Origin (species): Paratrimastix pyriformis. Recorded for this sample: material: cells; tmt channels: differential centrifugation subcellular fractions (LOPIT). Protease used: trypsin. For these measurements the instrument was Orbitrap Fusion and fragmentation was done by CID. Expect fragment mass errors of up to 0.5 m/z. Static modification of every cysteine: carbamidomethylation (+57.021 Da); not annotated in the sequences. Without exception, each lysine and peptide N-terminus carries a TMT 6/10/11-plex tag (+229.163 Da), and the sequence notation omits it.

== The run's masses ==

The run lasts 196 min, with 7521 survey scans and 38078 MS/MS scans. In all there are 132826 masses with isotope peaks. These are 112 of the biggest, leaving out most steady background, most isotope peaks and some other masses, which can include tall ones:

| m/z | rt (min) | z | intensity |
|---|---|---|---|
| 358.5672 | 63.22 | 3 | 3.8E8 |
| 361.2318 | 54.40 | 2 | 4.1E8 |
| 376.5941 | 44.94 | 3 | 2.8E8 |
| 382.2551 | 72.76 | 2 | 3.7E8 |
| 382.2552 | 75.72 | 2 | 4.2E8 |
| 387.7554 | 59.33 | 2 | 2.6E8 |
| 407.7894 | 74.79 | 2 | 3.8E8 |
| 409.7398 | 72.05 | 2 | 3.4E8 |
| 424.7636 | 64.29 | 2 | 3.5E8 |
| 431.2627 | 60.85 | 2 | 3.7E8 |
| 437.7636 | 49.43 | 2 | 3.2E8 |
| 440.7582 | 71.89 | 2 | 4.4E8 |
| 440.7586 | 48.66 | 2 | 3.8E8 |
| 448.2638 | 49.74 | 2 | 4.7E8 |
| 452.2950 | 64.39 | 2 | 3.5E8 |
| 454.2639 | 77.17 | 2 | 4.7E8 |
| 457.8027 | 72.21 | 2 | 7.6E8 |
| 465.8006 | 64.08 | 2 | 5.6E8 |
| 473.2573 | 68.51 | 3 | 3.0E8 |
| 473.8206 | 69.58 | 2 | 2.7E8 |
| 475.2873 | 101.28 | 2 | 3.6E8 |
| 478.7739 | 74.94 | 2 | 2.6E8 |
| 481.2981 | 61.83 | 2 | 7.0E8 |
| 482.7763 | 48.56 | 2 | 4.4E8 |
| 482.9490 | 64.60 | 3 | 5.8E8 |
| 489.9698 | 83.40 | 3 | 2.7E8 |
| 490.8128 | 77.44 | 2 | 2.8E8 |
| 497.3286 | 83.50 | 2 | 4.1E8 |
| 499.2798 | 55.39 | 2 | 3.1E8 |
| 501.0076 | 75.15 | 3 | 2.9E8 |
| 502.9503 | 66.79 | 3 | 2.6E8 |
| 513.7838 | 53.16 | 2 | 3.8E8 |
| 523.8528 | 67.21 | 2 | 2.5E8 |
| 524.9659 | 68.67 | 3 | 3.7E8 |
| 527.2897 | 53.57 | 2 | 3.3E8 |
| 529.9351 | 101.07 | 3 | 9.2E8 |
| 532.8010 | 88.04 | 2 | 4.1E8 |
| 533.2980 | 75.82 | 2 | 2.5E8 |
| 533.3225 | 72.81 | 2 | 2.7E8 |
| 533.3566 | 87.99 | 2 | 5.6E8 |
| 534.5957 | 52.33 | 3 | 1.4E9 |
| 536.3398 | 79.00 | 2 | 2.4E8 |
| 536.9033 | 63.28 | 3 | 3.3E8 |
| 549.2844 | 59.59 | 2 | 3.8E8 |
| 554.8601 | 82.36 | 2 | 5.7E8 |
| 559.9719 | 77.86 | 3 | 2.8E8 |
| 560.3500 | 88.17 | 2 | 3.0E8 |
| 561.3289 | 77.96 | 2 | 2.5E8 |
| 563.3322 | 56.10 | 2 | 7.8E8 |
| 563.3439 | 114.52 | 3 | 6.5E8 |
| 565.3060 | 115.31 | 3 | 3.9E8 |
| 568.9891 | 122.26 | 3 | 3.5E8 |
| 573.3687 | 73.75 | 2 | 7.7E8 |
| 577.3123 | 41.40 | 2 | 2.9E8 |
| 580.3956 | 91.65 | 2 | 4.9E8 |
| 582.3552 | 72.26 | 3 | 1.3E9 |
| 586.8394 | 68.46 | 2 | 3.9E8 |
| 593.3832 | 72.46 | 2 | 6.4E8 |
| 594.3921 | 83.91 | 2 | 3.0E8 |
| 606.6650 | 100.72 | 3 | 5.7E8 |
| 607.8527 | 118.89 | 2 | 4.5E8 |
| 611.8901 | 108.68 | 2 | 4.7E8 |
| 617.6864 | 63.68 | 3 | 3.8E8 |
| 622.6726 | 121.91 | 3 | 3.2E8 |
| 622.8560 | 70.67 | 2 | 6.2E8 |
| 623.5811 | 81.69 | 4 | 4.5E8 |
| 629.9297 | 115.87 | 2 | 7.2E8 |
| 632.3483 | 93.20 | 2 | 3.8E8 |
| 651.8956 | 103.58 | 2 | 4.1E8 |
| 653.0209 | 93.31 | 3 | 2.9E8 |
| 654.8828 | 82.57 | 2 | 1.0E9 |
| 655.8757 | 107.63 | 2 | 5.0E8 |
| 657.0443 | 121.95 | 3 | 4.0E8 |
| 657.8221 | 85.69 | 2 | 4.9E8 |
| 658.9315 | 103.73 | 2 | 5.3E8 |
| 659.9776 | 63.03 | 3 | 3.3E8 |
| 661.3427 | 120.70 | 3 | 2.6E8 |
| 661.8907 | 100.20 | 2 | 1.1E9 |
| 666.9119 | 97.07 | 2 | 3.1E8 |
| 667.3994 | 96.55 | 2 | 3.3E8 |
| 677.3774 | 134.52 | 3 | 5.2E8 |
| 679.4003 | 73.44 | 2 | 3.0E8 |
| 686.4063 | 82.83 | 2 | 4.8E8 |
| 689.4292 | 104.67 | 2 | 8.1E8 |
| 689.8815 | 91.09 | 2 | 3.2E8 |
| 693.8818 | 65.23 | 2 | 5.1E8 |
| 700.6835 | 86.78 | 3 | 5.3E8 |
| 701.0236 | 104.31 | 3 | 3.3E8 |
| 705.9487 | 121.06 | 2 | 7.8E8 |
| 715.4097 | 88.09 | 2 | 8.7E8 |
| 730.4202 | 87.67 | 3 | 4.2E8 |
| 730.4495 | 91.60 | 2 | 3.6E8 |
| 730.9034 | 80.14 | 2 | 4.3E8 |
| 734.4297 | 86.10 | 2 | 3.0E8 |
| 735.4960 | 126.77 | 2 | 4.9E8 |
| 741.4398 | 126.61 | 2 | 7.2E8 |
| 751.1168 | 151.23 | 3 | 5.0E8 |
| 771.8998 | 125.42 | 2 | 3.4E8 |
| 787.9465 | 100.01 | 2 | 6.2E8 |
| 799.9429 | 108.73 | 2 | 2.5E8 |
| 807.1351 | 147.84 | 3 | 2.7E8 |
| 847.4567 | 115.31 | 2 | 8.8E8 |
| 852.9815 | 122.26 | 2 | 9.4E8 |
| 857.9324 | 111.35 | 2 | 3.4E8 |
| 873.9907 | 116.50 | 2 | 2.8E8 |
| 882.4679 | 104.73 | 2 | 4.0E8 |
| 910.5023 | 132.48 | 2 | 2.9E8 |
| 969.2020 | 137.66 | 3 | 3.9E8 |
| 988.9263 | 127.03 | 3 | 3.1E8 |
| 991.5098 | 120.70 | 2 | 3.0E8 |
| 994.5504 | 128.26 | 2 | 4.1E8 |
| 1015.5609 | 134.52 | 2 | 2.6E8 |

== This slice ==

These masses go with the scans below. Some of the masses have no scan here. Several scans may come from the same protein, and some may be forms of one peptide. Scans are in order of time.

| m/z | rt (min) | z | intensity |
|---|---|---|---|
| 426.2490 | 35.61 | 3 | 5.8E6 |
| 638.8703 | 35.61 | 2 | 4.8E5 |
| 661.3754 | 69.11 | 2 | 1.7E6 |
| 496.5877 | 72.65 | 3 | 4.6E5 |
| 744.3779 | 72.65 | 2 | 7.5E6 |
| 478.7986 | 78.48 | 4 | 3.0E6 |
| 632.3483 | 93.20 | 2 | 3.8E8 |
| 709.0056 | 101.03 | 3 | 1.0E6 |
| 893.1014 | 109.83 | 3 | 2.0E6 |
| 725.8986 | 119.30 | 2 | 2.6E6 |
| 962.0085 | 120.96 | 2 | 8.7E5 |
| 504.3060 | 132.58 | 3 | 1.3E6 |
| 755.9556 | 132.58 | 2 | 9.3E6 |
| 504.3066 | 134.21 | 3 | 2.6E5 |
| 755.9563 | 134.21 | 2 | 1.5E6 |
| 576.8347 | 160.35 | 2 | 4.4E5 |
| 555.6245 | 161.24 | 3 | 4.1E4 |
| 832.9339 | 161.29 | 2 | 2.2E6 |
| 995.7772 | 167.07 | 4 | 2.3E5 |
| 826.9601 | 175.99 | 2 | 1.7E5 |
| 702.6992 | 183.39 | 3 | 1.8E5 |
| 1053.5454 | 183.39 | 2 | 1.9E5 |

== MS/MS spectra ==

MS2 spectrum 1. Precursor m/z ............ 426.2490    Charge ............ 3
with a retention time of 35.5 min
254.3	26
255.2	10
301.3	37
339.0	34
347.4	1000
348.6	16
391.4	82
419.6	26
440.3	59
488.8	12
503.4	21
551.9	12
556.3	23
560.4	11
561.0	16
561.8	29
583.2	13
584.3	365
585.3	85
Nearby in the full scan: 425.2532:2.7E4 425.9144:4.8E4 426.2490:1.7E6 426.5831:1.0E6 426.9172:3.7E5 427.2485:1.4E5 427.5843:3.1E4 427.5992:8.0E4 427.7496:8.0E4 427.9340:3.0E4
Best match: APGEPRPAPR - strong
Peak labels:
254.3	26 <y2-H2O>
255.2	10 <none>
301.3	37 <b1>
339.0	34 <none>
347.4	1000 <y6++>
348.6	16 <none>
391.4	82 <none>
419.6	26 <none>
440.3	59 <none>
488.8	12 <none>
503.4	21 <b8++>
551.9	12 <none>
556.3	23 <none>
560.4	11 <none>
561.0	16 <none>
561.8	29 <none>
583.2	13 <none>
584.3	365 <b4>
585.3	85 <b4 M+1>

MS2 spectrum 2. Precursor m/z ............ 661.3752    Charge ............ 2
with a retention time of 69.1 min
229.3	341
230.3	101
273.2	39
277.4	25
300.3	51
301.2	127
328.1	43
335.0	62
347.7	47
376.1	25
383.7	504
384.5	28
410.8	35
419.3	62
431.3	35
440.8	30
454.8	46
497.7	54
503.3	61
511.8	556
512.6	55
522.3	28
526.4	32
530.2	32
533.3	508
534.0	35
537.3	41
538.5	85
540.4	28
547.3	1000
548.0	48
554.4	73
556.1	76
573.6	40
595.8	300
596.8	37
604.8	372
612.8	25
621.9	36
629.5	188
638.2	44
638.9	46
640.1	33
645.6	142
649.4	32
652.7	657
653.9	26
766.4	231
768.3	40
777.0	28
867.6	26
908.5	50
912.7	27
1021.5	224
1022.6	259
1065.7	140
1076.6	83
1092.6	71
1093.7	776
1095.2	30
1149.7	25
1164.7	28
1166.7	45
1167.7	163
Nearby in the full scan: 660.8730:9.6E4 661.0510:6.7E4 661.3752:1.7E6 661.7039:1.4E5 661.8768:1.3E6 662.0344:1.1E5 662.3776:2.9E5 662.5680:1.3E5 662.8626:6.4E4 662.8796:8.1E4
Best match: APRPDAANAPL - very strong
Peak labels:
229.3	341 <y2>
230.3	101 <none>
273.2	39 <a1>
277.4	25 <none>
300.3	51 <y3>
301.2	127 <b1>
328.1	43 <none>
335.0	62 <none>
347.7	47 <none>
376.1	25 <none>
383.7	504 <b5++>
384.5	28 <none>
410.8	35 <none>
419.3	62 <none>
431.3	35 <none>
440.8	30 <none>
454.8	46 <none>
497.7	54 <none>
503.3	61 <none>
511.8	556 <none>
512.6	55 <none>
522.3	28 <none>
526.4	32 <a3>
530.2	32 <none>
533.3	508 <none>
534.0	35 <none>
537.3	41 <b3-NH3>
538.5	85 <b9-H2O++ or y6-H2O>
540.4	28 <none>
547.3	1000 <b9++>
548.0	48 <none>
554.4	73 <b3>
556.1	76 <none>
573.6	40 <none>
595.8	300 <b10++>
596.8	37 <none>
604.8	372 <none>
612.8	25 <none>
621.9	36 <none>
629.5	188 <none>
638.2	44 <none>
638.9	46 <none>
640.1	33 <none>
645.6	142 <none>
649.4	32 <none>
652.7	657 <parent-H2O++>
653.9	26 <none>
766.4	231 <b5>
768.3	40 <y8>
777.0	28 <none>
867.6	26 <none>
908.5	50 <b7>
912.7	27 <none>
1021.5	224 <y10>
1022.6	259 <b8>
1065.7	140 <a9>
1076.6	83 <b9-NH3>
1092.6	71 <none>
1093.7	776 <b9>
1095.2	30 <none>
1149.7	25 <none>
1164.7	28 <none>
1166.7	45 <none>
1167.7	163 <none>

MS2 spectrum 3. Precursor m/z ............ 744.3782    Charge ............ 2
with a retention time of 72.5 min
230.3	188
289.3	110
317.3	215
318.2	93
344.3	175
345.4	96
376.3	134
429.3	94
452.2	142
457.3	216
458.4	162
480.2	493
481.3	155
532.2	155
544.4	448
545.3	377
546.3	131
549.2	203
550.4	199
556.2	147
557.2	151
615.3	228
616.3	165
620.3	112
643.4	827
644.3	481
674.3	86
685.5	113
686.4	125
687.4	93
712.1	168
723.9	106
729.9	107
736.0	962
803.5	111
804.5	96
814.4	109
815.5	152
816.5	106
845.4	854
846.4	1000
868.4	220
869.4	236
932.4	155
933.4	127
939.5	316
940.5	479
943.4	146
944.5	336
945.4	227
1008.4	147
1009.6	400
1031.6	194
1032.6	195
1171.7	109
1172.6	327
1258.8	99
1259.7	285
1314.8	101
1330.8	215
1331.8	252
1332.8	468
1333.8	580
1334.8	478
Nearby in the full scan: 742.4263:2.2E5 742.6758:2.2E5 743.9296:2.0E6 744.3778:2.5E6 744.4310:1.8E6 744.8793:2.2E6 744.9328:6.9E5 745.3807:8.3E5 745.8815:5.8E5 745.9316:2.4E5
Best match: SYYPQAPYGGR - very strong
Peak labels:
230.3	188 <none>
289.3	110 <a1 or y3>
317.3	215 <b1>
318.2	93 <none>
344.3	175 <none>
345.4	96 <none>
376.3	134 <none>
429.3	94 <none>
452.2	142 <y4 or a2>
457.3	216 <none>
458.4	162 <none>
480.2	493 <b2>
481.3	155 <b2 M+1>
532.2	155 <y5-NH3>
544.4	448 <none>
545.3	377 <none>
546.3	131 <none>
549.2	203 <y5>
550.4	199 <none>
556.2	147 <none>
557.2	151 <none>
615.3	228 <a3>
616.3	165 <none>
620.3	112 <y6>
643.4	827 <b3>
644.3	481 <none>
674.3	86 <none>
685.5	113 <none>
686.4	125 <none>
687.4	93 <none>
712.1	168 <none>
723.9	106 <none>
729.9	107 <none>
736.0	962 <none>
803.5	111 <none>
804.5	96 <none>
814.4	109 <none>
815.5	152 <none>
816.5	106 <none>
845.4	854 <y8>
846.4	1000 <none>
868.4	220 <b5>
869.4	236 <none>
932.4	155 <none>
933.4	127 <none>
939.5	316 <b6>
940.5	479 <none>
943.4	146 <none>
944.5	336 <none>
945.4	227 <none>
1008.4	147 <y9>
1009.6	400 <none>
1031.6	194 <none>
1032.6	195 <none>
1171.7	109 <none>
1172.6	327 <none>
1258.8	99 <none>
1259.7	285 <none>
1314.8	101 <none>
1330.8	215 <none>
1331.8	252 <none>
1332.8	468 <none>
1333.8	580 <none>
1334.8	478 <none>

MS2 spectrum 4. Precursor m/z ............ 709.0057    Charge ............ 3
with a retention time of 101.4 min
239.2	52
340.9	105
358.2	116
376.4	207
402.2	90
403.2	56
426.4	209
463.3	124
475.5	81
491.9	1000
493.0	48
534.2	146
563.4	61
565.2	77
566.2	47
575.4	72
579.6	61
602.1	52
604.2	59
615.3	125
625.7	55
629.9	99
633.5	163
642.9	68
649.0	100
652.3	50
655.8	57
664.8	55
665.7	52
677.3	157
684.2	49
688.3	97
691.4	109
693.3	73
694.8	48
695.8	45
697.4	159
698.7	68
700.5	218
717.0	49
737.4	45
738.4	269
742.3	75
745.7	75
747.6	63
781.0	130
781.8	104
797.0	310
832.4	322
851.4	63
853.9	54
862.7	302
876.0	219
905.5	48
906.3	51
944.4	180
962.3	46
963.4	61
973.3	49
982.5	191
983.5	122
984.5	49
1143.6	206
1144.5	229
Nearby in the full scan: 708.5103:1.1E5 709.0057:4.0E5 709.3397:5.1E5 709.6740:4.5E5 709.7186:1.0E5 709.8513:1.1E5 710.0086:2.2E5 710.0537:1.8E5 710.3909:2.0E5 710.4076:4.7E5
Best match: GAPPQGNMPPQQGAYYGY - strong
Peak labels:
239.2	52 <y2>
340.9	105 <b5++>
358.2	116 <b2>
376.4	207 <none>
402.2	90 <y3>
403.2	56 <none>
426.4	209 <b7++>
463.3	124 <none>
475.5	81 <none>
491.9	1000 <b8++>
493.0	48 <none>
534.2	146 <b4-H2O>
563.4	61 <none>
565.2	77 <y4>
566.2	47 <none>
575.4	72 <none>
579.6	61 <none>
602.1	52 <none>
604.2	59 <none>
615.3	125 <none>
625.7	55 <none>
629.9	99 <none>
633.5	163 <none>
642.9	68 <none>
649.0	100 <none>
652.3	50 <none>
655.8	57 <none>
664.8	55 <none>
665.7	52 <none>
677.3	157 <none>
684.2	49 <none>
688.3	97 <none>
691.4	109 <none>
693.3	73 <y6>
694.8	48 <none>
695.8	45 <none>
697.4	159 <none>
698.7	68 <none>
700.5	218 <none>
717.0	49 <b12++>
737.4	45 <b6>
738.4	269 <none>
742.3	75 <none>
745.7	75 <none>
747.6	63 <none>
781.0	130 <b14++>
781.8	104 <none>
797.0	310 <none>
832.4	322 <none>
851.4	63 <b7>
853.9	54 <none>
862.7	302 <b15++>
876.0	219 <none>
905.5	48 <none>
906.3	51 <none>
944.4	180 <b16++>
962.3	46 <none>
963.4	61 <none>
973.3	49 <none>
982.5	191 <b8>
983.5	122 <b8 M+1>
984.5	49 <none>
1143.6	206 <y10>
1144.5	229 <none>

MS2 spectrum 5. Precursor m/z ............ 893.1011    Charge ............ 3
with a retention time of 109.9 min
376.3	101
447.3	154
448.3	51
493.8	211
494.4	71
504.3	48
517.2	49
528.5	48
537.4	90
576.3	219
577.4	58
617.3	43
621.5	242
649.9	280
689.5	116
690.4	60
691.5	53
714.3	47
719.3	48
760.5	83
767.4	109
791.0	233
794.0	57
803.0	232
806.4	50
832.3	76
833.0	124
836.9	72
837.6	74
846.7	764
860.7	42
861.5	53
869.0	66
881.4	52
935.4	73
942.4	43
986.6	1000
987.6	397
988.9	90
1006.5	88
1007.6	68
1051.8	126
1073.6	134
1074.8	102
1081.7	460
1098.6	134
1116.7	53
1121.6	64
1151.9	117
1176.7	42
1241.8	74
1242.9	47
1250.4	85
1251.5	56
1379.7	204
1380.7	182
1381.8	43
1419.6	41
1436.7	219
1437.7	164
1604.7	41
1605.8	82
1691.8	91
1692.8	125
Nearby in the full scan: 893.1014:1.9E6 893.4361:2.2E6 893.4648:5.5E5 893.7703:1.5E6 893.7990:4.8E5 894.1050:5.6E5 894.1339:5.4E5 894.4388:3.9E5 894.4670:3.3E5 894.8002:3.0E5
Best match: AFGDADEADEEGPASPEALEAK - very strong
Peak labels:
376.3	101 <y1>
447.3	154 <y2>
448.3	51 <none>
493.8	211 <y7++>
494.4	71 <none>
504.3	48 <none>
517.2	49 <none>
528.5	48 <none>
537.4	90 <y8++>
576.3	219 <y3>
577.4	58 <y3 M+1>
617.3	43 <none>
621.5	242 <y10++>
649.9	280 <y11++>
689.5	116 <y4>
690.4	60 <none>
691.5	53 <none>
714.3	47 <y12++>
719.3	48 <none>
760.5	83 <y5>
767.4	109 <b13++>
791.0	233 <none>
794.0	57 <b14-H2O++>
803.0	232 <b14++>
806.4	50 <b6>
832.3	76 <none>
833.0	124 <none>
836.9	72 <none>
837.6	74 <none>
846.7	764 <b15++>
860.7	42 <none>
861.5	53 <none>
869.0	66 <none>
881.4	52 <none>
935.4	73 <b7>
942.4	43 <none>
986.6	1000 <y7>
987.6	397 <y7 M+1>
988.9	90 <none>
1006.5	88 <b8>
1007.6	68 <b8 M+1>
1051.8	126 <b19++>
1073.6	134 <y8>
1074.8	102 <none>
1081.7	460 <none>
1098.6	134 <none>
1116.7	53 <none>
1121.6	64 <b9>
1151.9	117 <b21++>
1176.7	42 <none>
1241.8	74 <y10>
1242.9	47 <y10 M+1>
1250.4	85 <b10>
1251.5	56 <b10 M+1>
1379.7	204 <b11>
1380.7	182 <b11 M+1>
1381.8	43 <none>
1419.6	41 <none>
1436.7	219 <b12>
1437.7	164 <b12 M+1>
1604.7	41 <b14>
1605.8	82 <none>
1691.8	91 <b15>
1692.8	125 <none>

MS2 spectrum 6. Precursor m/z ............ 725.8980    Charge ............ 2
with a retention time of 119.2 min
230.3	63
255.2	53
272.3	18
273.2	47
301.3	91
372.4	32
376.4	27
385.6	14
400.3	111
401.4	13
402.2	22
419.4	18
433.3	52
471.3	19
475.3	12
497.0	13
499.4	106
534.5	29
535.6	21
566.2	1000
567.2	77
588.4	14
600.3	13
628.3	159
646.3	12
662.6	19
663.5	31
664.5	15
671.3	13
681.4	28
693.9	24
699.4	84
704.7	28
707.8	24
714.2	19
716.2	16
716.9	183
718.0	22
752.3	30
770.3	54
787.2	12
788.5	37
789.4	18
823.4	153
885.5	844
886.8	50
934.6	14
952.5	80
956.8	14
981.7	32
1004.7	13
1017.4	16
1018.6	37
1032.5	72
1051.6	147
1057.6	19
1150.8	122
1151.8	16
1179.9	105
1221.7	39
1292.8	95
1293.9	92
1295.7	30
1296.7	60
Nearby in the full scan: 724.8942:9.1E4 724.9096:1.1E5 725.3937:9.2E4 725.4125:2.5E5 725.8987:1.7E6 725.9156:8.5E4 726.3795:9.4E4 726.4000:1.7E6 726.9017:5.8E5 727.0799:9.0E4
Best match: unknown

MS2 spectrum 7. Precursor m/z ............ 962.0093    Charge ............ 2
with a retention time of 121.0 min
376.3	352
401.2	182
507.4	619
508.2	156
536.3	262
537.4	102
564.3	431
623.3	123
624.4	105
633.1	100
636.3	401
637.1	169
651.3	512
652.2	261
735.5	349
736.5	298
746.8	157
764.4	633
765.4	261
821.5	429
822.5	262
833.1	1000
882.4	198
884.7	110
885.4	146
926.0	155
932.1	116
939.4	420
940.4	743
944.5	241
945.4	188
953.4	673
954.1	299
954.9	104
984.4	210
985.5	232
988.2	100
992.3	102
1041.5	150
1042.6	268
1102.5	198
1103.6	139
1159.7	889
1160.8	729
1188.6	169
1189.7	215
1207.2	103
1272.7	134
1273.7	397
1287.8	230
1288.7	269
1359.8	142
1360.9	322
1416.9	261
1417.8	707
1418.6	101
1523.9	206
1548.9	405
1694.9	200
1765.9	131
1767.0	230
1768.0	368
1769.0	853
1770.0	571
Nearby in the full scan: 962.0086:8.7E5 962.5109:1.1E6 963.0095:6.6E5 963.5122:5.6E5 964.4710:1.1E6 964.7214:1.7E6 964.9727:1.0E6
Best match: GNYSLGYGFVEMK - very strong
Peak labels:
376.3	352 <y1>
401.2	182 <b2>
507.4	619 <y2>
508.2	156 <y2 M+1>
536.3	262 <a3>
537.4	102 <none>
564.3	431 <b3>
623.3	123 <a4>
624.4	105 <none>
633.1	100 <none>
636.3	401 <y3>
637.1	169 <y3 M+1>
651.3	512 <b4>
652.2	261 <b4 M+1>
735.5	349 <y4>
736.5	298 <none>
746.8	157 <none>
764.4	633 <b5>
765.4	261 <b5 M+1>
821.5	429 <b6>
822.5	262 <b6 M+1>
833.1	1000 <none>
882.4	198 <y5>
884.7	110 <none>
885.4	146 <none>
926.0	155 <none>
932.1	116 <none>
939.4	420 <y6>
940.4	743 <none>
944.5	241 <none>
945.4	188 <none>
953.4	673 <parent-H2O++>
954.1	299 <none>
954.9	104 <none>
984.4	210 <b7>
985.5	232 <none>
988.2	100 <none>
992.3	102 <none>
1041.5	150 <b8>
1042.6	268 <none>
1102.5	198 <y7>
1103.6	139 <y7 M+1>
1159.7	889 <y8>
1160.8	729 <y8 M+1>
1188.6	169 <b9>
1189.7	215 <none>
1207.2	103 <none>
1272.7	134 <y9>
1273.7	397 <none>
1287.8	230 <b10>
1288.7	269 <none>
1359.8	142 <y10>
1360.9	322 <none>
1416.9	261 <none>
1417.8	707 <none>
1418.6	101 <none>
1523.9	206 <none>
1548.9	405 <none>
1694.9	200 <none>
1765.9	131 <none>
1767.0	230 <none>
1768.0	368 <none>
1769.0	853 <none>
1770.0	571 <none>

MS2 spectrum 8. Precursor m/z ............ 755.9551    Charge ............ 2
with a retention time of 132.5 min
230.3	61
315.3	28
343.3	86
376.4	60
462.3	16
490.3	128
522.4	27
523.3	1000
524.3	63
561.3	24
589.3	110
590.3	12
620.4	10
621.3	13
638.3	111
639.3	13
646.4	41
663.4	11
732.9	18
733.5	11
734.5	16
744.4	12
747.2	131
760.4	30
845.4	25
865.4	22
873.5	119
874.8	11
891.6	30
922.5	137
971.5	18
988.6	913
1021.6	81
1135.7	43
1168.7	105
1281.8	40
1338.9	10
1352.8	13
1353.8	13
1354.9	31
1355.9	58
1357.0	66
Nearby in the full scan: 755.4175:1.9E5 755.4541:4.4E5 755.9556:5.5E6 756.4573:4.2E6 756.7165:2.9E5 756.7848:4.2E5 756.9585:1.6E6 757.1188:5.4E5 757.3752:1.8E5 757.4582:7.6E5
Best match: LFVGNLN(deam)FK - very strong
Peak labels:
230.3	61 <none>
315.3	28 <a1>
343.3	86 <b1>
376.4	60 <y1>
462.3	16 <none>
490.3	128 <b2>
522.4	27 <none>
523.3	1000 <y2>
524.3	63 <y2 M+1>
561.3	24 <a3>
589.3	110 <b3>
590.3	12 <b3 M+1>
620.4	10 <none>
621.3	13 <none>
638.3	111 <y3>
639.3	13 <y3 M+1>
646.4	41 <b4>
663.4	11 <none>
732.9	18 <none>
733.5	11 <none>
734.5	16 <none>
744.4	12 <none>
747.2	131 <parent-H2O++>
760.4	30 <b5>
845.4	25 <a6>
865.4	22 <y5>
873.5	119 <b6>
874.8	11 <none>
891.6	30 <none>
922.5	137 <y6>
971.5	18 <none>
988.6	913 <b7>
1021.6	81 <y7>
1135.7	43 <b8>
1168.7	105 <y8>
1281.8	40 <none>
1338.9	10 <none>
1352.8	13 <none>
1353.8	13 <none>
1354.9	31 <none>
1355.9	58 <none>
1357.0	66 <none>

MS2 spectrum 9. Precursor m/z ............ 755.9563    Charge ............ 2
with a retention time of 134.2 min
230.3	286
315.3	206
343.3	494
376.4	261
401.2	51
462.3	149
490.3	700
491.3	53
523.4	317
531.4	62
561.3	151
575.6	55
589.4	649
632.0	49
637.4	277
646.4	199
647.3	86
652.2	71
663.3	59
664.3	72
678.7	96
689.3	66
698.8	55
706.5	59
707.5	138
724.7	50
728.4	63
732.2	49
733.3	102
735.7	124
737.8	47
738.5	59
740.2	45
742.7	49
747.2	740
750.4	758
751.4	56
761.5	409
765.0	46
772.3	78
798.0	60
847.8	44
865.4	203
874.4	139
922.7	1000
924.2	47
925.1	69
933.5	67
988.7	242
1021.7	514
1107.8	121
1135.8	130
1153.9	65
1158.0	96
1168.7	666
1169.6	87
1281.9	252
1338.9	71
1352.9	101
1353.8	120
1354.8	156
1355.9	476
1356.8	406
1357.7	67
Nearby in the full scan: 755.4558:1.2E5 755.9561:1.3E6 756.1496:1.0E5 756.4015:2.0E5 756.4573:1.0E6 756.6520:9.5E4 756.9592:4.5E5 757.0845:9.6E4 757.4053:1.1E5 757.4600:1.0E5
Same precursor as scan 8, but 2 min later. A modification may sit on another residue here, which would move the fragments between the two sites. Recurring here: scan 8's b7, b8, y1, y2, y5, y6, y7 and y8.
Best match: LFVGN(deam)LNFK - very strong
Peak labels:
230.3	286 <none>
315.3	206 <a1>
343.3	494 <b1>
376.4	261 <y1>
401.2	51 <none>
462.3	149 <a2>
490.3	700 <b2>
491.3	53 <b2 M+1>
523.4	317 <y2>
531.4	62 <none>
561.3	151 <a3>
575.6	55 <none>
589.4	649 <b3>
632.0	49 <none>
637.4	277 <y3>
646.4	199 <b4>
647.3	86 <b4 M+1>
652.2	71 <none>
663.3	59 <none>
664.3	72 <none>
678.7	96 <none>
689.3	66 <none>
698.8	55 <none>
706.5	59 <none>
707.5	138 <none>
724.7	50 <none>
728.4	63 <none>
732.2	49 <none>
733.3	102 <y4-NH3 or a5>
735.7	124 <none>
737.8	47 <none>
738.5	59 <none>
740.2	45 <none>
742.7	49 <none>
747.2	740 <parent-H2O++>
750.4	758 <y4>
751.4	56 <y4 M+1>
761.5	409 <b5>
765.0	46 <none>
772.3	78 <none>
798.0	60 <none>
847.8	44 <none>
865.4	203 <y5>
874.4	139 <b6>
922.7	1000 <y6>
924.2	47 <none>
925.1	69 <none>
933.5	67 <none>
988.7	242 <b7>
1021.7	514 <y7>
1107.8	121 <none>
1135.8	130 <b8>
1153.9	65 <none>
1158.0	96 <none>
1168.7	666 <y8>
1169.6	87 <y8 M+1>
1281.9	252 <none>
1338.9	71 <none>
1352.9	101 <none>
1353.8	120 <none>
1354.8	156 <none>
1355.9	476 <none>
1356.8	406 <none>
1357.7	67 <none>

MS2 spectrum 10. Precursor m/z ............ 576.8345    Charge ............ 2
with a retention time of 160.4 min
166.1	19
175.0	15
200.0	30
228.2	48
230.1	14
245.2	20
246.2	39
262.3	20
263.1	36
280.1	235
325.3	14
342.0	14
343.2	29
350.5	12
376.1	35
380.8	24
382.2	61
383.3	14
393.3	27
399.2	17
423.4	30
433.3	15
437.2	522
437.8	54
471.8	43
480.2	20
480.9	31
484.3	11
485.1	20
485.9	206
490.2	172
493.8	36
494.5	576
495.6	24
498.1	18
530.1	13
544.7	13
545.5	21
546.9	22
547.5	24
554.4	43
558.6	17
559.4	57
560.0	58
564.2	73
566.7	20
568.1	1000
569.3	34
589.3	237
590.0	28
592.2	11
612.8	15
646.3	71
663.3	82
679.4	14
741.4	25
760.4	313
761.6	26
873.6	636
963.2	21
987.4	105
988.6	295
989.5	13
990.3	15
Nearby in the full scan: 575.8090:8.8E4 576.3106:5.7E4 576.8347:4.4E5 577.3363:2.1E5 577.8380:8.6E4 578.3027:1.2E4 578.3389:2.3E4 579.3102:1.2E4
Relative to scan 8, the neutral mass is about 358.24 Da lighter. Shared peaks include that scan's b1, b2, b3, b4, b5 and b6. Shifted by that mass: that scan's y3 to 280.1 (y2 here), y6 to 564.2 (y5 here), y7 to 663.3 (y6 here).
Best match: LFVGNLNF - very strong
Peak labels:
166.1	19 <none>
175.0	15 <none>
200.0	30 <none>
228.2	48 <none>
230.1	14 <none>
245.2	20 <none>
246.2	39 <none>
262.3	20 <none>
263.1	36 <y2-NH3>
280.1	235 <y2>
325.3	14 <none>
342.0	14 <none>
343.2	29 <b1>
350.5	12 <none>
376.1	35 <y3-NH3>
380.8	24 <none>
382.2	61 <none>
383.3	14 <none>
393.3	27 <none>
399.2	17 <none>
423.4	30 <none>
433.3	15 <none>
437.2	522 <none>
437.8	54 <none>
471.8	43 <none>
480.2	20 <none>
480.9	31 <none>
484.3	11 <none>
485.1	20 <none>
485.9	206 <none>
490.2	172 <b2>
493.8	36 <none>
494.5	576 <none>
495.6	24 <none>
498.1	18 <none>
530.1	13 <none>
544.7	13 <none>
545.5	21 <none>
546.9	22 <none>
547.5	24 <none>
554.4	43 <none>
558.6	17 <none>
559.4	57 <none>
560.0	58 <none>
564.2	73 <y5>
566.7	20 <none>
568.1	1000 <parent-H2O++>
569.3	34 <none>
589.3	237 <b3>
590.0	28 <none>
592.2	11 <none>
612.8	15 <none>
646.3	71 <b4>
663.3	82 <y6>
679.4	14 <none>
741.4	25 <none>
760.4	313 <b5>
761.6	26 <b5 M+1>
873.6	636 <b6>
963.2	21 <none>
987.4	105 <b7>
988.6	295 <none>
989.5	13 <none>
990.3	15 <none>

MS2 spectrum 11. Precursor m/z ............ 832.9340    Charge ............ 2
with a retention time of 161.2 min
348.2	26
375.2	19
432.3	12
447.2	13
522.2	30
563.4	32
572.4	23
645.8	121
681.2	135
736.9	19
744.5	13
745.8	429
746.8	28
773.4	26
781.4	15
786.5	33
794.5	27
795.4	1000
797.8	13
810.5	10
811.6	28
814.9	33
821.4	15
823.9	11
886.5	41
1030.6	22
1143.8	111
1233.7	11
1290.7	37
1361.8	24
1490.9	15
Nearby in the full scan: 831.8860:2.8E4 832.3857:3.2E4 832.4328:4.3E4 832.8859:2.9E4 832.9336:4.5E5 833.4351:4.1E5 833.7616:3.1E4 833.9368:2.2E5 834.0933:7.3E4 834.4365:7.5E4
Best match: TTPDELGSLFAEVG - strong
Peak labels:
348.2	26 <none>
375.2	19 <y4>
432.3	12 <b2>
447.2	13 <none>
522.2	30 <y5>
563.4	32 <none>
572.4	23 <none>
645.8	121 <none>
681.2	135 <none>
736.9	19 <none>
744.5	13 <none>
745.8	429 <none>
746.8	28 <none>
773.4	26 <b5>
781.4	15 <none>
786.5	33 <none>
794.5	27 <none>
795.4	1000 <none>
797.8	13 <none>
810.5	10 <none>
811.6	28 <none>
814.9	33 <none>
821.4	15 <none>
823.9	11 <none>
886.5	41 <b6>
1030.6	22 <b8>
1143.8	111 <b9>
1233.7	11 <none>
1290.7	37 <b10>
1361.8	24 <b11>
1490.9	15 <none>

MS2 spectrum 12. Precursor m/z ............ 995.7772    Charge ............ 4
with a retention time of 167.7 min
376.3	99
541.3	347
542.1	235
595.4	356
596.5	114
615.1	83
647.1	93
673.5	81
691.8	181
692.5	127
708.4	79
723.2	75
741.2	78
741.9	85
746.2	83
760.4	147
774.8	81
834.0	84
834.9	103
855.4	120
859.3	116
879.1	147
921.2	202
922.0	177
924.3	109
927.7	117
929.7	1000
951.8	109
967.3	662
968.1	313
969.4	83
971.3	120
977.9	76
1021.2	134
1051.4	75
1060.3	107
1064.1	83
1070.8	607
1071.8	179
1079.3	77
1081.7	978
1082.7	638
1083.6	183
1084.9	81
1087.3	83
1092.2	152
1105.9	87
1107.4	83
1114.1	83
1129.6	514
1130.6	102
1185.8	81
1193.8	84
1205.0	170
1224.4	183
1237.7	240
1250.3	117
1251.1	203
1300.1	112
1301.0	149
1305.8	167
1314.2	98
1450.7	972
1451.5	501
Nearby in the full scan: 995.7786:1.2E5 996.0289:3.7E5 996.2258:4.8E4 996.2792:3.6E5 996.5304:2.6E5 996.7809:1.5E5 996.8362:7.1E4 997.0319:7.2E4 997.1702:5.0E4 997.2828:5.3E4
Best match: TAPDPTQQQWVEDEWVSSDKLPEFLPLLPR - strong
Peak labels:
376.3	99 <none>
541.3	347 <y9++>
542.1	235 <none>
595.4	356 <y5>
596.5	114 <y5 M+1>
615.1	83 <none>
647.1	93 <none>
673.5	81 <none>
691.8	181 <none>
692.5	127 <none>
708.4	79 <y6>
723.2	75 <none>
741.2	78 <none>
741.9	85 <none>
746.2	83 <none>
760.4	147 <none>
774.8	81 <none>
834.0	84 <y19+++ or y12++>
834.9	103 <none>
855.4	120 <y7>
859.3	116 <none>
879.1	147 <none>
921.2	202 <y14++>
922.0	177 <none>
924.3	109 <none>
927.7	117 <none>
929.7	1000 <none>
951.8	109 <none>
967.3	662 <none>
968.1	313 <none>
969.4	83 <none>
971.3	120 <none>
977.9	76 <none>
1021.2	134 <b15++>
1051.4	75 <none>
1060.3	107 <none>
1064.1	83 <none>
1070.8	607 <b16++>
1071.8	179 <none>
1079.3	77 <none>
1081.7	978 <y9>
1082.7	638 <y9 M+1>
1083.6	183 <none>
1084.9	81 <none>
1087.3	83 <none>
1092.2	152 <none>
1105.9	87 <none>
1107.4	83 <none>
1114.1	83 <b17++>
1129.6	514 <none>
1130.6	102 <none>
1185.8	81 <y18++>
1193.8	84 <y28+++>
1205.0	170 <none>
1224.4	183 <none>
1237.7	240 <none>
1250.3	117 <y19++>
1251.1	203 <none>
1300.1	112 <y20++>
1301.0	149 <none>
1305.8	167 <none>
1314.2	98 <none>
1450.7	972 <b21++>
1451.5	501 <none>

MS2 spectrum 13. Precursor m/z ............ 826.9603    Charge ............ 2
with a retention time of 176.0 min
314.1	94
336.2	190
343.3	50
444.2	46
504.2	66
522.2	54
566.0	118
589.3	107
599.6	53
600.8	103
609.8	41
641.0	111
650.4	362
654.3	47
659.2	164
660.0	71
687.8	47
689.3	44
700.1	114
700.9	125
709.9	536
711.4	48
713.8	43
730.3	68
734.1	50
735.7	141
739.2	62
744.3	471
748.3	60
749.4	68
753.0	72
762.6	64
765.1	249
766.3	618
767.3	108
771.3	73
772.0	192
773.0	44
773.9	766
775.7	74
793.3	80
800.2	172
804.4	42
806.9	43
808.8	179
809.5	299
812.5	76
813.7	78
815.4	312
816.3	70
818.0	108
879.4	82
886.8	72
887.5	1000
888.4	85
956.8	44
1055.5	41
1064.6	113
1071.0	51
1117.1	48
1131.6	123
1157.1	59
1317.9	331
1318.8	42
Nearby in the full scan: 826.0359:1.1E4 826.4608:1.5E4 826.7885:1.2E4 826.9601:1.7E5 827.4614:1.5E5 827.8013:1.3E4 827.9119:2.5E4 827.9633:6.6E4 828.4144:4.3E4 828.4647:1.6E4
Best match: LFVANLPFSVTSE - very strong
Peak labels:
314.1	94 <none>
336.2	190 <y3>
343.3	50 <b1>
444.2	46 <none>
504.2	66 <y5-H2O>
522.2	54 <y5>
566.0	118 <none>
589.3	107 <b3>
599.6	53 <none>
600.8	103 <none>
609.8	41 <none>
641.0	111 <none>
650.4	362 <none>
654.3	47 <none>
659.2	164 <none>
660.0	71 <none>
687.8	47 <none>
689.3	44 <none>
700.1	114 <none>
700.9	125 <none>
709.9	536 <none>
711.4	48 <none>
713.8	43 <none>
730.3	68 <none>
734.1	50 <none>
735.7	141 <none>
739.2	62 <none>
744.3	471 <none>
748.3	60 <y7-H2O>
749.4	68 <none>
753.0	72 <none>
762.6	64 <none>
765.1	249 <none>
766.3	618 <y7>
767.3	108 <y7 M+1>
771.3	73 <none>
772.0	192 <none>
773.0	44 <none>
773.9	766 <none>
775.7	74 <none>
793.3	80 <none>
800.2	172 <none>
804.4	42 <none>
806.9	43 <none>
808.8	179 <none>
809.5	299 <none>
812.5	76 <none>
813.7	78 <none>
815.4	312 <none>
816.3	70 <none>
818.0	108 <parent-H2O++>
879.4	82 <y8>
886.8	72 <none>
887.5	1000 <b6>
888.4	85 <b6 M+1>
956.8	44 <none>
1055.5	41 <none>
1064.6	113 <y10>
1071.0	51 <none>
1117.1	48 <none>
1131.6	123 <b8>
1157.1	59 <none>
1317.9	331 <b10>
1318.8	42 <b10 M+1>

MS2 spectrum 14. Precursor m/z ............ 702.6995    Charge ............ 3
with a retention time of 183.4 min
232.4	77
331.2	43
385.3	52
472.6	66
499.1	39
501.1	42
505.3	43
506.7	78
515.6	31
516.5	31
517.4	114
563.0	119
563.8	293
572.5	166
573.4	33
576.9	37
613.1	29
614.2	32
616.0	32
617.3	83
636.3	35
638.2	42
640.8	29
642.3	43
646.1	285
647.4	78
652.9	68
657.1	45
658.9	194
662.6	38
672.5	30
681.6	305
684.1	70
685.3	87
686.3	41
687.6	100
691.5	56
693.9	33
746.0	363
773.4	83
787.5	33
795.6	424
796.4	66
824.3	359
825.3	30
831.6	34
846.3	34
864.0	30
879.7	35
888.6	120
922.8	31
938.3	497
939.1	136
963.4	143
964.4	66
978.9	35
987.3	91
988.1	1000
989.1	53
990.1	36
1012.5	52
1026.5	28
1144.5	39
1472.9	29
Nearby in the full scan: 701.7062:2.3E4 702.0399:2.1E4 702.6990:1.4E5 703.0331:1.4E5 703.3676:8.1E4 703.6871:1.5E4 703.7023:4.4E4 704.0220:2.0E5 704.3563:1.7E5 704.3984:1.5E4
Best match: TTPDELGSLFAEVGEVVN - strong
Peak labels:
232.4	77 <y2>
331.2	43 <none>
385.3	52 <none>
472.6	66 <none>
499.1	39 <none>
501.1	42 <none>
505.3	43 <none>
506.7	78 <none>
515.6	31 <none>
516.5	31 <none>
517.4	114 <y5>
563.0	119 <none>
563.8	293 <b9-H2O++ or b9-NH3++>
572.5	166 <b9++>
573.4	33 <none>
576.9	37 <none>
613.1	29 <none>
614.2	32 <none>
616.0	32 <none>
617.3	83 <none>
636.3	35 <none>
638.2	42 <none>
640.8	29 <none>
642.3	43 <none>
646.1	285 <b10++>
647.4	78 <none>
652.9	68 <none>
657.1	45 <none>
658.9	194 <none>
662.6	38 <none>
672.5	30 <b11-H2O++>
681.6	305 <b11++>
684.1	70 <none>
685.3	87 <none>
686.3	41 <none>
687.6	100 <none>
691.5	56 <none>
693.9	33 <none>
746.0	363 <b12++>
773.4	83 <b5>
787.5	33 <none>
795.6	424 <b13++>
796.4	66 <none>
824.3	359 <b14++>
825.3	30 <none>
831.6	34 <none>
846.3	34 <none>
864.0	30 <none>
879.7	35 <none>
888.6	120 <b15++>
922.8	31 <none>
938.3	497 <b16++>
939.1	136 <none>
963.4	143 <y9>
964.4	66 <y9 M+1>
978.9	35 <none>
987.3	91 <b17++>
988.1	1000 <none>
989.1	53 <none>
990.1	36 <none>
1012.5	52 <b8-H2O>
1026.5	28 <none>
1144.5	39 <none>
1472.9	29 <b12-H2O>

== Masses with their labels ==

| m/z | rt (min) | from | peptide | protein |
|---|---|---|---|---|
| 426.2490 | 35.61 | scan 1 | APGEPRPAPR | Glycine-rich RNA binding protein (A0ABQ8U990) |
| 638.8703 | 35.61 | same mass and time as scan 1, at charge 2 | APGEPRPAPR | Glycine-rich RNA binding protein (A0ABQ8U990) |
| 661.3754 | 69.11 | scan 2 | APRPDAANAPL | Glycine-rich RNA binding protein (A0ABQ8U990) |
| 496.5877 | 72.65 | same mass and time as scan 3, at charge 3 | SYYPQAPYGGR | Glycine-rich RNA binding protein (A0ABQ8U990) |
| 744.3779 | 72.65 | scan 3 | SYYPQAPYGGR | Glycine-rich RNA binding protein (A0ABQ8U990) |
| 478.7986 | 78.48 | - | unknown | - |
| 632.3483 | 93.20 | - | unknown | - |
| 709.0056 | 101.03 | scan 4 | GAPPQGNMPPQQGAYYGY | Glycine-rich RNA binding protein (A0ABQ8U990) |
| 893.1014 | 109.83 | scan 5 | AFGDADEADEEGPASPEALEAK | GYF domain-containing protein (A0ABQ8ULS8) |
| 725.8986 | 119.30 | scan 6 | unknown | - |
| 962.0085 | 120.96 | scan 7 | GNYSLGYGFVEMK | Glycine-rich RNA binding protein (A0ABQ8U990) |
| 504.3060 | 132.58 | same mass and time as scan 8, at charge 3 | LFVGNLN(deam)FK | Glycine-rich RNA binding protein (A0ABQ8U990) |
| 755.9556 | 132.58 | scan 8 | LFVGNLN(deam)FK | Glycine-rich RNA binding protein (A0ABQ8U990) |
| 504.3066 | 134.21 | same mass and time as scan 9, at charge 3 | LFVGN(deam)LNFK | Glycine-rich RNA binding protein (A0ABQ8U990) |
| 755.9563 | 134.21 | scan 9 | LFVGN(deam)LNFK | Glycine-rich RNA binding protein (A0ABQ8U990) |
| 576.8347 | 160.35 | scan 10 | LFVGNLNF | Glycine-rich RNA binding protein (A0ABQ8U990) |
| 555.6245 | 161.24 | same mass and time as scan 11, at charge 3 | TTPDELGSLFAEVG | Glycine-rich RNA binding protein (A0ABQ8U990) |
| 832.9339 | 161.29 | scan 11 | TTPDELGSLFAEVG | Glycine-rich RNA binding protein (A0ABQ8U990) |
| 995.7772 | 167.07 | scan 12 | TAPDPTQQQWVEDEWVSSDKLPEFLPLLPR | GYF domain-containing protein (A0ABQ8ULS8) |
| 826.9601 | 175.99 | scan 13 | LFVANLPFSVTSE | Glycine-rich RNA binding protein (A0ABQ8U990) |
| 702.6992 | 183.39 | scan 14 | TTPDELGSLFAEVGEVVN | Glycine-rich RNA binding protein (A0ABQ8U990) |
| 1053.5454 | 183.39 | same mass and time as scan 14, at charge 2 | TTPDELGSLFAEVGEVVN | Glycine-rich RNA binding protein (A0ABQ8U990) |

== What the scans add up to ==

- Scans 1, 2, 3, 4, 7, 8, 9, 10, 11, 13 and 14: 10 peptides of Glycine-rich RNA binding protein (PAPYR_9071, A0ABQ8U990). These scans cover residues 288-314, 321-333, 367-376, 388-405, 417-427, 437-447 and 452-464 of its 547 residues.
- Scans 5 and 12: 2 peptides of GYF domain-containing protein (PAPYR_3876, A0ABQ8ULS8). These scans cover residues 252-273 and 504-533 of its 534 residues.